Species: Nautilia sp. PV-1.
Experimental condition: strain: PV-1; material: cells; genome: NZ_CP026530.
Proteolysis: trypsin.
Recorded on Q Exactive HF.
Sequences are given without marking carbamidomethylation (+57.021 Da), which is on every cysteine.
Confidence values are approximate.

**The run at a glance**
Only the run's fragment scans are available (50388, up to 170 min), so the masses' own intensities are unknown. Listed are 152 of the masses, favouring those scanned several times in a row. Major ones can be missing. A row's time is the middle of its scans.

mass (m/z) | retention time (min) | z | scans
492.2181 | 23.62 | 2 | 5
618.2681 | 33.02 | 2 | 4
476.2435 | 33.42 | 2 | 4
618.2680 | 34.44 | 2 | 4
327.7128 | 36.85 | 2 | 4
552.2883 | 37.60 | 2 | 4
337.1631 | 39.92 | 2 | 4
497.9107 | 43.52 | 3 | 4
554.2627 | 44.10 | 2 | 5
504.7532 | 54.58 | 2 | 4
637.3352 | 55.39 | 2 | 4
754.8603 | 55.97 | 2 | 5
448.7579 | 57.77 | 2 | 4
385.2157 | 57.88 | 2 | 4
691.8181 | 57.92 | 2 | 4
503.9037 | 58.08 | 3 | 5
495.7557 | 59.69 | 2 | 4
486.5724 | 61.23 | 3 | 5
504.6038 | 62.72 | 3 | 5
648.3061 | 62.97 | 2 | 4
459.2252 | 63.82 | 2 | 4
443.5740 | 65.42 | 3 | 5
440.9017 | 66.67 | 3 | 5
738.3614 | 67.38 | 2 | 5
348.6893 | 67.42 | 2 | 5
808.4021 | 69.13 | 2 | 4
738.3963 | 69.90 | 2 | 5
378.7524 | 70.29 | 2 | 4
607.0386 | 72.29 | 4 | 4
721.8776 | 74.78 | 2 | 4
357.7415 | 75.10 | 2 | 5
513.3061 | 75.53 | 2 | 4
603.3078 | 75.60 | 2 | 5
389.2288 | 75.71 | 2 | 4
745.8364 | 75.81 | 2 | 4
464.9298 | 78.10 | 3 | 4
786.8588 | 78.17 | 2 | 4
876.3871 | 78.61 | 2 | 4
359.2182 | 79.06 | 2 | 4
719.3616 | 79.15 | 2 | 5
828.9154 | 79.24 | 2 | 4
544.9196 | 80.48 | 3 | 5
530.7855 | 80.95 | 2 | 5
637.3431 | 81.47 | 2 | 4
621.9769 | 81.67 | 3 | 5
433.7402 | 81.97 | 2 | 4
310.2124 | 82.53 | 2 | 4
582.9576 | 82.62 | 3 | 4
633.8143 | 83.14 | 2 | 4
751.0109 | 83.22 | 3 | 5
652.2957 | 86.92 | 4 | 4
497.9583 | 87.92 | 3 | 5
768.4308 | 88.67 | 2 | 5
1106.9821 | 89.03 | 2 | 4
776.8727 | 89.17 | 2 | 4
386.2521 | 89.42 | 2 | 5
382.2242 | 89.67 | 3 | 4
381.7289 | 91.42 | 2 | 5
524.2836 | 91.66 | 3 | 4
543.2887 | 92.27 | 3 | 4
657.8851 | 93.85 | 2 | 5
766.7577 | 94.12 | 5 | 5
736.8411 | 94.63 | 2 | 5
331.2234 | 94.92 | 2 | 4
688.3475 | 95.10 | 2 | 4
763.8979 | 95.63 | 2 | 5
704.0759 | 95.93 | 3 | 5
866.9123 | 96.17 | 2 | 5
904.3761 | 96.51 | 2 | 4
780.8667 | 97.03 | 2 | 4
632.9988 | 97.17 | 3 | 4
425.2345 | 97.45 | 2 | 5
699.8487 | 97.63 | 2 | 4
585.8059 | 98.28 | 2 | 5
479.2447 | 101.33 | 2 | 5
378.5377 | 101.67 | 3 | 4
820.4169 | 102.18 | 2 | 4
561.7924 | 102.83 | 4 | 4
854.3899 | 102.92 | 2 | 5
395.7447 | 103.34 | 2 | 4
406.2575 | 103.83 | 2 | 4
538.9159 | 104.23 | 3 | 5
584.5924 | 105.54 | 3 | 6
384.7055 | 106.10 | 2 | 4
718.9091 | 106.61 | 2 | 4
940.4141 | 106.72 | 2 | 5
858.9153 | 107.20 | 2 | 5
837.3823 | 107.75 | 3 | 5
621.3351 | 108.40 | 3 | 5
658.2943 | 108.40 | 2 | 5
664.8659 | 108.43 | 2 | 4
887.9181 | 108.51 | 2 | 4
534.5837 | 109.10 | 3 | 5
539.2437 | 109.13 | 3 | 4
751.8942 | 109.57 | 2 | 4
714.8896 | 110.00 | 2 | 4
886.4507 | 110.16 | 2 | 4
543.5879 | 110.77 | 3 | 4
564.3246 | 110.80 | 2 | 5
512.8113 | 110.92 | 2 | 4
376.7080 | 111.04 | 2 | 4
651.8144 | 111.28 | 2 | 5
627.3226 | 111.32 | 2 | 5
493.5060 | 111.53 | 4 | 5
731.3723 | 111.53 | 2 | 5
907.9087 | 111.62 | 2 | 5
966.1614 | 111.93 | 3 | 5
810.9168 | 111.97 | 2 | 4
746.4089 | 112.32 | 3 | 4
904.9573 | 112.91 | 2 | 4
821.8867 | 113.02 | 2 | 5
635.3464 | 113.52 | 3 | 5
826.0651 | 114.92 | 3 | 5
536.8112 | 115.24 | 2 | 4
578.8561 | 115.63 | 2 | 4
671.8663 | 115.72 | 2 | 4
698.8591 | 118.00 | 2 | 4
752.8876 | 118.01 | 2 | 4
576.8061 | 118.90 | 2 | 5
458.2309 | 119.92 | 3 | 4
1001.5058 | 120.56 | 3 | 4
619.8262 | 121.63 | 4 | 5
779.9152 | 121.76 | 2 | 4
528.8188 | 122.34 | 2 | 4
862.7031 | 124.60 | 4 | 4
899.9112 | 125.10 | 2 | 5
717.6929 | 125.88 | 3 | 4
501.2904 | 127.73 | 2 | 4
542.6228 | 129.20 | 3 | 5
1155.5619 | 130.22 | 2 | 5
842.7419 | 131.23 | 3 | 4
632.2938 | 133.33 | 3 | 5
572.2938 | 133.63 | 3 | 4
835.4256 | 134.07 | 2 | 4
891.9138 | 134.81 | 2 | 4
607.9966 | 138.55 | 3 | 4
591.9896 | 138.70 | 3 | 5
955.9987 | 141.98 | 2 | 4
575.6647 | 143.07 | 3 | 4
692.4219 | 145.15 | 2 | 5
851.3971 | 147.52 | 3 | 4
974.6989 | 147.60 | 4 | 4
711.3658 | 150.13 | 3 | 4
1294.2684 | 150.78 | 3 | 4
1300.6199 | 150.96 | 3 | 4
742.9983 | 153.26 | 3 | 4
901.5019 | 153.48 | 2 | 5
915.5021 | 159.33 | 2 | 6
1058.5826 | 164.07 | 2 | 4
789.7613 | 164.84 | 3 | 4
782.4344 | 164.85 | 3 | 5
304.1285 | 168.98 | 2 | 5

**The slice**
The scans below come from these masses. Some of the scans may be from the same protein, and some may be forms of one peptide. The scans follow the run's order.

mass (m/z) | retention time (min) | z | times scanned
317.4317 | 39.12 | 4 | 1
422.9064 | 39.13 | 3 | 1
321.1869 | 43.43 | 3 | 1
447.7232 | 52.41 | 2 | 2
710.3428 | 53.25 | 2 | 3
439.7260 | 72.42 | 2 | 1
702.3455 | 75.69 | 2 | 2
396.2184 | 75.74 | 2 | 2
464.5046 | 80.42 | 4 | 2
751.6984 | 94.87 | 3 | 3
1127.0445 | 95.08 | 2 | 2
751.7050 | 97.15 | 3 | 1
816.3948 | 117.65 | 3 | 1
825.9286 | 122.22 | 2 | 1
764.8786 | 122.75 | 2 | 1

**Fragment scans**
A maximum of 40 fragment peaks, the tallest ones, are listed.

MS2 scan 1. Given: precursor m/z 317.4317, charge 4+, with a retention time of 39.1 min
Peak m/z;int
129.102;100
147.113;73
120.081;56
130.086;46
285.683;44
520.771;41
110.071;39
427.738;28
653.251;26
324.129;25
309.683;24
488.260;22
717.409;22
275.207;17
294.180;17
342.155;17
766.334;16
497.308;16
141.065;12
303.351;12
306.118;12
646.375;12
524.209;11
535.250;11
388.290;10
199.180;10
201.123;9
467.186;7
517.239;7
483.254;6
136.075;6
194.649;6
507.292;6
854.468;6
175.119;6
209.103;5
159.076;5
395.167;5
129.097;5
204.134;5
Peak labels:
- 110.07: imm(H)
- 129.10: y1-18
- 130.09: y1-17
- 147.11: y1
- 194.65: y3(2+)
- 199.18: a2
- 275.21: y2
- 306.12: internal GEH-18
- 324.13: internal GEH
- 388.29: y3
- 395.17: internal GEHA
- 427.74: y7(2+)
- 467.19: internal EHAE
- 483.25: y8-18(2+)
- 520.77: y9(2+)
- 646.38: y5
- 717.41: y6
- 854.47: y7
First choice: ILGEHAEEIKK [near certain, 99%]
From: Uncharacterized protein (NAMH_1084, B9LA26, Nautilia profundicola)

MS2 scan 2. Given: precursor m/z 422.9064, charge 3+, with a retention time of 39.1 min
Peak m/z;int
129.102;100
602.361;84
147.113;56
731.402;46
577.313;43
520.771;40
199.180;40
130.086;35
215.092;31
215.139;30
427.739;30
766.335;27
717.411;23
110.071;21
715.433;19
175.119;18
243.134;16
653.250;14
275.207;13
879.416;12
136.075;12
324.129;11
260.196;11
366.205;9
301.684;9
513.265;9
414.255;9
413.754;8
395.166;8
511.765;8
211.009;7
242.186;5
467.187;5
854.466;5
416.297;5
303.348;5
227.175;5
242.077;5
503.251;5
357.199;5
The same neutral mass as scan 1, at another charge and at about the same time. The peaks in common include that scan's y1, y2, y6, y7, y7(2+) and y9(2+).
Peak labels:
- 110.07: imm(H)
- 129.10: y1-18
- 130.09: y1-17
- 147.11: y1
- 199.18: a2
- 227.18: b2
- 275.21: y2
- 324.13: internal GEH
- 395.17: internal GEHA
- 427.74: y7(2+)
- 467.19: internal EHAE
- 511.77: y9-18(2+)
- 520.77: y9(2+)
- 577.31: y10(2+)
- 717.41: y6
- 854.47: y7
- 879.42: b8
First choice: ILGEHAEEIKK [near certain, 99%]
From: Uncharacterized protein (NAMH_1084, B9LA26, Nautilia profundicola)

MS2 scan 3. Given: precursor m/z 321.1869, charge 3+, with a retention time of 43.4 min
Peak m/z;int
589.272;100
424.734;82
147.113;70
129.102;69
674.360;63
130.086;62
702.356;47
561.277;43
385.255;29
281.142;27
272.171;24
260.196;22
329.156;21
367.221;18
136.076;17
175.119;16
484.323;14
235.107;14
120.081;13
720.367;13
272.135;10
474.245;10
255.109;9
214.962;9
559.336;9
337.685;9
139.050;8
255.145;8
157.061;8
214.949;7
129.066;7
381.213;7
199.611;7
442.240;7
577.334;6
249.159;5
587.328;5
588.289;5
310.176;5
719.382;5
Peak labels:
- 129.10: y1-18
- 130.09: y1-17
- 136.08: imm(Y)
- 147.11: y1
- 260.20: y2
- 329.16: internal DRG
- 367.22: y6(2+)
- 424.73: y7(2+)
- 442.24: b4
- 474.25: internal RGPY
- 577.33: y5
- 674.36: a6
- 702.36: b6
First choice: IDRGPYLK [near certain, 99%]
From: Large ribosomal subunit protein uL22 (rplV, B9L6M8, Nautilia profundicola)

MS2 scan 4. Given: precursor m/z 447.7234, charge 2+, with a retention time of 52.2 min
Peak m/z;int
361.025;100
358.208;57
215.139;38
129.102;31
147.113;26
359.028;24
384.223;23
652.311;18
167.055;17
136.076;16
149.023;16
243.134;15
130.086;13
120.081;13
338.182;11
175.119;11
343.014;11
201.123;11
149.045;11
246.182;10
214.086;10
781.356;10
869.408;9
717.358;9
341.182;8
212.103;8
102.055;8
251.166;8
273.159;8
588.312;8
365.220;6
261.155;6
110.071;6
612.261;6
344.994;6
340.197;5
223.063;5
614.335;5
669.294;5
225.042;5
Peak labels:
- 102.06: imm(E)
- 120.08: imm(F)
- 129.10: y1-18
- 130.09: y1-17
- 147.11: y1
- 215.14: a2
- 243.13: b2
- 261.16: y2
- 340.20: y3-18
- 341.18: y3-17
- 358.21: y3
- 588.31: y5-64
- 652.31: y5
- 717.36: y6-64
- 781.36: y6
First choice: LEFM(+15.99)PNK [near certain, 99%]
From: Large ribosomal subunit protein uL22 (rplV, B9L6M8, Nautilia profundicola)

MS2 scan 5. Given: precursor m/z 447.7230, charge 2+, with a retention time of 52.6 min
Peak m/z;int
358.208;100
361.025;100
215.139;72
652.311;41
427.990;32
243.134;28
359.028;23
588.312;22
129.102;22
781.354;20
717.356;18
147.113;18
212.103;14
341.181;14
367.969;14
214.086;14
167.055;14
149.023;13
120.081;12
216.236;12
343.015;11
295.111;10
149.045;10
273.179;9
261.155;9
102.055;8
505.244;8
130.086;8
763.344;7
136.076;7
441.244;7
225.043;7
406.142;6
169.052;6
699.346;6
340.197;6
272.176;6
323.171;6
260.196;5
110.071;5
Same precursor as scan 4 and at about the same time. The peaks in common include that scan's b2, y1, y2, y3, y5 and y6.
Peak labels:
- 102.06: imm(E)
- 120.08: imm(F)
- 129.10: y1-18
- 130.09: y1-17
- 147.11: y1
- 212.10: internal PN
- 215.14: a2
- 243.13: b2
- 261.16: y2
- 295.11: internal FM(+15.99)
- 340.20: y3-18
- 341.18: y3-17
- 358.21: y3
- 441.24: y4-64
- 505.24: y4
- 588.31: y5-64
- 652.31: y5
- 717.36: y6-64
- 763.34: y6-18
- 781.35: y6
First choice: LEFM(+15.99)PNK [near certain, 99%]
From: Large ribosomal subunit protein uL22 (rplV, B9L6M8, Nautilia profundicola)

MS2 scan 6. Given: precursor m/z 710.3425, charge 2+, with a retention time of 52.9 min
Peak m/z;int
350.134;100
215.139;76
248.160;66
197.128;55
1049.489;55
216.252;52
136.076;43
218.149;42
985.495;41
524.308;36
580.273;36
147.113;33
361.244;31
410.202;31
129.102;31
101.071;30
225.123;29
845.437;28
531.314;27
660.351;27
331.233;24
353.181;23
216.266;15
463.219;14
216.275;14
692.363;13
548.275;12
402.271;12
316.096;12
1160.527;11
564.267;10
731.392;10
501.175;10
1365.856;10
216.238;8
Peak labels:
- 101.07: imm(Q)
- 129.10: y1-18
- 147.11: y1
- 215.14: a2
- 218.15: y2
- 225.12: b2-18
- 331.23: y3
- 353.18: b3-18
- 402.27: y4
- 410.20: b4-18
- 531.31: y5
- 580.27: y11-18(2+)
- 660.35: y6
- 731.39: y7
- 845.44: y8
- 985.50: y10-64
- 1049.49: y10
- 1160.53: y11-17
First choice: EIQGM(+15.99)NAEEALAK [near certain, 99%]
From: Large ribosomal subunit protein uL22 (rplV, B9L6M8, Nautilia profundicola)

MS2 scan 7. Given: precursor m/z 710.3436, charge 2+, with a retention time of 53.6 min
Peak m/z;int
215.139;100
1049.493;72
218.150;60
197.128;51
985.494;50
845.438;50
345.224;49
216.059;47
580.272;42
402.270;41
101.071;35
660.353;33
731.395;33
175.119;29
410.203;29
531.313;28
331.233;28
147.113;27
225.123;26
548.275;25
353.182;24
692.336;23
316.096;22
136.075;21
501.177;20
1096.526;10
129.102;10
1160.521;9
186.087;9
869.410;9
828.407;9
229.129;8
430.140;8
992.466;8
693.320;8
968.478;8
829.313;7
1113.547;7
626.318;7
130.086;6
Same precursor as scan 6. The peaks in common include that scan's y2, y3, y4, y5, y6, y7, y8 and y10.
Peak labels:
- 101.07: imm(Q)
- 129.10: y1-18
- 130.09: y1-17
- 147.11: y1
- 186.09: internal QG
- 215.14: a2
- 218.15: y2
- 225.12: b2-18
- 331.23: y3
- 353.18: b3-18
- 402.27: y4
- 410.20: b4-18
- 531.31: y5
- 580.27: y11-18(2+)
- 660.35: y6
- 731.40: y7
- 828.41: y8-17
- 845.44: y8
- 985.49: y10-64
- 992.47: y9
- 1049.49: y10
- 1113.55: y11-64
- 1160.52: y11-17
First choice: EIQGM(+15.99)NAEEALAK [near certain, 99%]
From: Large ribosomal subunit protein uL22 (rplV, B9L6M8, Nautilia profundicola)

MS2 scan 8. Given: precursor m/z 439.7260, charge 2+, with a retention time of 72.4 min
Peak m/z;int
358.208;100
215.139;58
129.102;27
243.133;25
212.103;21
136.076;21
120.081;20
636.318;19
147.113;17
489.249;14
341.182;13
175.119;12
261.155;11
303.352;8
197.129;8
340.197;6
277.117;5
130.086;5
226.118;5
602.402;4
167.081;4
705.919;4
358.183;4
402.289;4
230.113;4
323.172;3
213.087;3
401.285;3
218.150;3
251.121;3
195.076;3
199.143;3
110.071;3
Against scan 5, the neutral mass is about 15.99 Da lighter. Shared peaks include that scan's b2, y1, y2 and y3. Moved by the same mass: scan 5's y4 to 489.25, y5 to 636.32.
Peak labels:
- 120.08: imm(F)
- 129.10: y1-18
- 130.09: y1-17
- 147.11: y1
- 212.10: internal PN
- 215.14: a2
- 243.13: b2
- 261.16: y2
- 277.12: internal EF
- 340.20: y3-18
- 341.18: y3-17
- 358.21: y3
- 489.25: y4
- 636.32: y5
First choice: LEFMPNK [near certain, 99%]
From: Large ribosomal subunit protein uL22 (rplV, B9L6M8, Nautilia profundicola)

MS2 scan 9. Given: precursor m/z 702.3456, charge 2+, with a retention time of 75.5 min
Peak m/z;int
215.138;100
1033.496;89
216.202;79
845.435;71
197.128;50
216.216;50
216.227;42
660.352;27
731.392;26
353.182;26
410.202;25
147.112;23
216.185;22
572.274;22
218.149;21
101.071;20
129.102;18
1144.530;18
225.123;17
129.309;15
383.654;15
Compared with scan 6, the neutral mass is about 15.99 Da lighter. Shared peaks include that scan's y1, y2, y6, y7 and y8. Moved by the same mass: scan 6's y10 to 1033.50.
Peak labels:
- 101.07: imm(Q)
- 129.10: y1-18
- 147.11: y1
- 215.14: a2
- 218.15: y2
- 225.12: b2-18
- 353.18: b3-18
- 410.20: b4-18
- 572.27: y11-18(2+)
- 660.35: y6
- 731.39: y7
- 845.44: y8
- 1033.50: y10
- 1144.53: y11-17
First choice: EIQGMNAEEALAK [near certain, 99%]
From: Large ribosomal subunit protein uL22 (rplV, B9L6M8, Nautilia profundicola)

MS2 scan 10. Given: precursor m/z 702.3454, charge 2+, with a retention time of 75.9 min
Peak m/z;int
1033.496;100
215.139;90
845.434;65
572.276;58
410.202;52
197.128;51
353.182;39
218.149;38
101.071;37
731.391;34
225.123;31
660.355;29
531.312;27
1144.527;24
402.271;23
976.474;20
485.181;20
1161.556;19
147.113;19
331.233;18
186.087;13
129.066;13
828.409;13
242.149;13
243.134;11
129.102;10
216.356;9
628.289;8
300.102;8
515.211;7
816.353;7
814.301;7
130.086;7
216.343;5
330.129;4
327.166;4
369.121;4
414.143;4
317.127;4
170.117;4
The same precursor as scan 9 and at about the same time. Recurring here: that scan's y1, y2, y6, y7, y8 and y10.
Peak labels:
- 101.07: imm(Q)
- 129.10: y1-18
- 130.09: y1-17
- 147.11: y1
- 186.09: internal QG
- 215.14: a2
- 218.15: y2
- 225.12: b2-18
- 242.15: internal IQ
- 243.13: b2
- 317.13: internal QGM
- 330.13: internal AEE
- 331.23: y3
- 353.18: b3-18
- 402.27: y4
- 410.20: b4-18
- 531.31: y5
- 572.28: y11-18(2+)
- 660.36: y6
- 731.39: y7
- 828.41: y8-17
- 845.43: y8
- 976.47: y9
- 1033.50: y10
- 1144.53: y11-17
- 1161.56: y11
First choice: EIQGMNAEEALAK [near certain, 99%]
From: Large ribosomal subunit protein uL22 (rplV, B9L6M8, Nautilia profundicola)

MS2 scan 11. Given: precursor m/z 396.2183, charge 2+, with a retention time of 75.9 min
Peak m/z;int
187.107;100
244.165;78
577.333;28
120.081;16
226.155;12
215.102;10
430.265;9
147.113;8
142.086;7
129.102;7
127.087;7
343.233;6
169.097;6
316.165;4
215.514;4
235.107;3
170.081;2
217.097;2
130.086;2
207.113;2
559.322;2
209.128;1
Peak labels: no ion series assigned
First choice: no confident match

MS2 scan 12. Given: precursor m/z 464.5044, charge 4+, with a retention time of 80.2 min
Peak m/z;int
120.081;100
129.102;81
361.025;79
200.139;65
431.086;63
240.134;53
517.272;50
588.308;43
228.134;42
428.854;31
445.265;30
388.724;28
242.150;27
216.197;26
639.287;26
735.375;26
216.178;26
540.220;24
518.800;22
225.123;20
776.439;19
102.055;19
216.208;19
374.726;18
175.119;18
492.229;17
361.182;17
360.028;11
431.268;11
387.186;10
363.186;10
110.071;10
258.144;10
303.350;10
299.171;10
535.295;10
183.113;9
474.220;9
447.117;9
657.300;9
Peak labels:
- 102.06: imm(E)
- 110.07: imm(H)
- 120.08: imm(F)
- 225.12: b2-17
- 242.15: b2
- 363.19: y3
- 387.19: internal EKE
- 388.72: b7(2+)
- 445.27: b8(2+)
- 474.22: y4-18
- 492.23: y4
- 518.80: b9(2+)
- 776.44: b7
First choice: IQKPTAHIFVEVEKES [very likely, 90%]
From: Large ribosomal subunit protein uL22 (rplV, B9L6M8, Nautilia profundicola)

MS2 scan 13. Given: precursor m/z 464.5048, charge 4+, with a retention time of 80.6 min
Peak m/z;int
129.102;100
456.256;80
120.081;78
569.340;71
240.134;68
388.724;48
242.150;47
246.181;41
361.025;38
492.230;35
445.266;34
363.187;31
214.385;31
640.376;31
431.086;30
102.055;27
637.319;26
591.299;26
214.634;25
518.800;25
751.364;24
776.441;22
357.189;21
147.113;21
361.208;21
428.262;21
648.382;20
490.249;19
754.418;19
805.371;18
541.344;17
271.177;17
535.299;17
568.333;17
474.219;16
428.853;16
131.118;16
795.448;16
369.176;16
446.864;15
The same precursor as scan 12 and at about the same time. Shared peaks include scan 12's b2, b7, b7(2+), b8(2+), b9(2+), y3 and y4.
Peak labels:
- 102.06: imm(E)
- 120.08: imm(F)
- 242.15: b2
- 363.19: y3
- 388.72: b7(2+)
- 445.27: b8(2+)
- 474.22: y4-18
- 492.23: y4
- 518.80: b9(2+)
- 568.33: b10(2+)
- 591.30: y5
- 776.44: b7
First choice: IQKPTAHIFVEVEKES [near certain, 99%]
From: Large ribosomal subunit protein uL22 (rplV, B9L6M8, Nautilia profundicola)
Likely interfering peptide: AREVLANFEDVK (3+, m/z 464.25): y1 147.11, y2 246.18, b3 357.19, y3 361.21, b4 456.26, y4 490.25, b5 569.34, y5 637.32, b6 640.38, y6 751.36, b7 754.42

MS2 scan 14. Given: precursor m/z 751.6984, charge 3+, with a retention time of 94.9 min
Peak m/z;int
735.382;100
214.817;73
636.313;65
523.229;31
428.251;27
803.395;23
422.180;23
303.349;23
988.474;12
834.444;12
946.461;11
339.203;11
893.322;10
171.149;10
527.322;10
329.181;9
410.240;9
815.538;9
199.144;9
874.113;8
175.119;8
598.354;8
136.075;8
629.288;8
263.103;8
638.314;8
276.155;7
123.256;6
Peak labels:
- 136.08: imm(Y)
- 171.15: a2
- 175.12: y1
- 199.14: b2
- 329.18: internal VASA
- 339.20: b4-18
- 410.24: b5-18
- 422.18: y3
- 428.25: b5
- 523.23: y4
- 527.32: b6
- 598.35: b7
- 636.31: y5
- 735.38: y6
- 834.44: y7
- 946.46: y8-17
First choice: VVASAVAN(+0.98)GGYDANEVVITSCR [likely, 75%]; alternatively VVASAVANGGYDAN(+0.98)EVVITSCR [long shot, 15%]
From: Large ribosomal subunit protein uL22 (rplV, B9L6M8, Nautilia profundicola)

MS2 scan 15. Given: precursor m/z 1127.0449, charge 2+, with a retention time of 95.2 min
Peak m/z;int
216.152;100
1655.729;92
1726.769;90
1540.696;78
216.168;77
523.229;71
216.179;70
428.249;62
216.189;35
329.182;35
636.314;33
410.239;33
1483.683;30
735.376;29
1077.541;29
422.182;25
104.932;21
Peak labels:
- 329.18: internal VASA
- 410.24: b5-18
- 422.18: y3
- 428.25: b5
- 523.23: y4
- 636.31: y5
- 735.38: y6
- 1077.54: y9
- 1483.68: y13
- 1540.70: y14
- 1655.73: y15
- 1726.77: y16
First choice: VVASAVAN(+0.98)GGYDANEVVITSCR [very likely, 90%]
From: Large ribosomal subunit protein uL22 (rplV, B9L6M8, Nautilia profundicola)

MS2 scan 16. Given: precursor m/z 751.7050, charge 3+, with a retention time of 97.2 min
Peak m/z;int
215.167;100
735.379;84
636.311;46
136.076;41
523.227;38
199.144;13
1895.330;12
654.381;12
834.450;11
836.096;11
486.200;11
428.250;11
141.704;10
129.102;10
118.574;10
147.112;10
Peak labels:
- 136.08: imm(Y)
- 199.14: b2
- 428.25: b5
- 523.23: y4
- 636.31: y5
- 735.38: y6
- 834.45: y7
First choice: VVASAVANGGYDANEVVITSCR with an M+1 precursor [very likely, 90%]
From: Large ribosomal subunit protein uL22 (rplV, B9L6M8, Nautilia profundicola)

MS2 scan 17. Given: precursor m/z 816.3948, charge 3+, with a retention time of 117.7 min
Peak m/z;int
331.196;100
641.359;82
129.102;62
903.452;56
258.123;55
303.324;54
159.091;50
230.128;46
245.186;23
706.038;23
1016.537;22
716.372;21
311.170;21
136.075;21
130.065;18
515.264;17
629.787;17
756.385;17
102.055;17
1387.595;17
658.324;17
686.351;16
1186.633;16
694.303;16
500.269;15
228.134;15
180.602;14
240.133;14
Peak labels: no ion series assigned
First choice: no peptide assigned

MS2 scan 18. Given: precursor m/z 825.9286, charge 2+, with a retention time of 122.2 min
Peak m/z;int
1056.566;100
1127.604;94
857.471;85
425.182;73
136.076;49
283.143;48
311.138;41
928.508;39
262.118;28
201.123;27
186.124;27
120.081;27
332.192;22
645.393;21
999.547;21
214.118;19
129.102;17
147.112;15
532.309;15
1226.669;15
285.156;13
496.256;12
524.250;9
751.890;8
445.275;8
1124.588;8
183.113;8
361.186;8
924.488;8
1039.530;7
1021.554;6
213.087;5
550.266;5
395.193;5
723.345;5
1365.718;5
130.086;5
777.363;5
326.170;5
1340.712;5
Peak labels:
- 120.08: imm(F)
- 129.10: y1-18
- 130.09: y1-17
- 136.08: imm(Y)
- 147.11: y1
- 183.11: internal LS-18
- 186.12: internal NV-28
- 201.12: internal LS
- 213.09: internal PD
- 214.12: internal NV
- 262.12: internal FN
- 283.14: a2
- 285.16: internal NVA
- 311.14: b2
- 326.17: internal PDL
- 332.19: y3
- 361.19: internal FNV
- 425.18: b3
- 445.28: y4
- 496.26: a4
- 524.25: b4
- 532.31: y5
- 645.39: y6
- 723.35: b7
- 857.47: y8
- 928.51: y9
- 999.55: y10
- 1039.53: y11-17
- 1056.57: y11
- 1127.60: y12
- 1226.67: y13
- 1340.71: y14
First choice: YFNVAGAAPDLSIGQK [near certain, 99%]
From: UDP-glucose 4-epimerase (galE, B9L6S0, Nautilia profundicola)

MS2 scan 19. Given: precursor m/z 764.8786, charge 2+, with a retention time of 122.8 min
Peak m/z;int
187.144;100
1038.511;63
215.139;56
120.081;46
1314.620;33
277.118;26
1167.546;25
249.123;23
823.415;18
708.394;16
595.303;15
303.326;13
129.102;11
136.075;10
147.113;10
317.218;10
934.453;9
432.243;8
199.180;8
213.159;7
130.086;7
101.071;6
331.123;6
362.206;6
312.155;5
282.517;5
Peak labels:
- 101.07: imm(Q)
- 120.08: imm(F)
- 129.10: y1-18
- 130.09: y1-17
- 136.08: imm(Y)
- 147.11: y1
- 187.14: a2
- 215.14: b2
- 249.12: internal FE-28
- 277.12: internal FE
- 317.22: y3
- 331.12: internal SQD
- 362.21: b3
- 432.24: y4
- 595.30: y5
- 708.39: y6
- 823.42: y7
- 934.45: b8
- 1038.51: y9
- 1167.55: y10
- 1314.62: y11
First choice: TLFESQDLYDAVK [near certain, 99%]
From: Uncharacterized protein (NAMH_1084, B9LA26, Nautilia profundicola)

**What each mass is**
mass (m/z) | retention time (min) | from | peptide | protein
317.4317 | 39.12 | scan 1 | ILGEHAEEIKK | Uncharacterized protein (B9LA26)
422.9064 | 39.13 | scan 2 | ILGEHAEEIKK | Uncharacterized protein (B9LA26)
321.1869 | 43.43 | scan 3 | IDRGPYLK | rplV
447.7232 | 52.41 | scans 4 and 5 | LEFM(+15.99)PNK | rplV
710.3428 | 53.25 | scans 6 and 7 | EIQGM(+15.99)NAEEALAK | rplV
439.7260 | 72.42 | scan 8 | LEFMPNK | rplV
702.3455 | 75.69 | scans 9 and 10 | EIQGMNAEEALAK | rplV
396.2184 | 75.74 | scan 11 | unlabelled | -
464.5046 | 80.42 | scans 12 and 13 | IQKPTAHIFVEVEKES | rplV
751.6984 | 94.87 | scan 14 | VVASAVAN(+0.98)GGYDANEVVITSCR (uncertain) | rplV
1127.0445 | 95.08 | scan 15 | VVASAVAN(+0.98)GGYDANEVVITSCR | rplV
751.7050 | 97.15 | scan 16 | VVASAVANGGYDANEVVITSCR with an M+1 precursor | rplV
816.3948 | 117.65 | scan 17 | unlabelled | -
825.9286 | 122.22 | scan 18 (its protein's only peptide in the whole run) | YFNVAGAAPDLSIGQK | galE (rests on one peptide)
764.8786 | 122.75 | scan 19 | TLFESQDLYDAVK | Uncharacterized protein (B9LA26)

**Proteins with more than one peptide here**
- Scans 1, 2 and 19: 2 peptides of Uncharacterized protein (NAMH_1084, B9LA26, Nautilia profundicola). These scans cover residues 39-49 and 73-85 of its 106 residues.
- Scans 3, 4, 5, 6, 7, 8, 9, 10, 12, 13, 14, 15 and 16: 5 peptides of Large ribosomal subunit protein uL22 (rplV, B9L6M8, Nautilia profundicola). These scans cover residues 22-41, 49-78 and 91-106 of its 106 residues.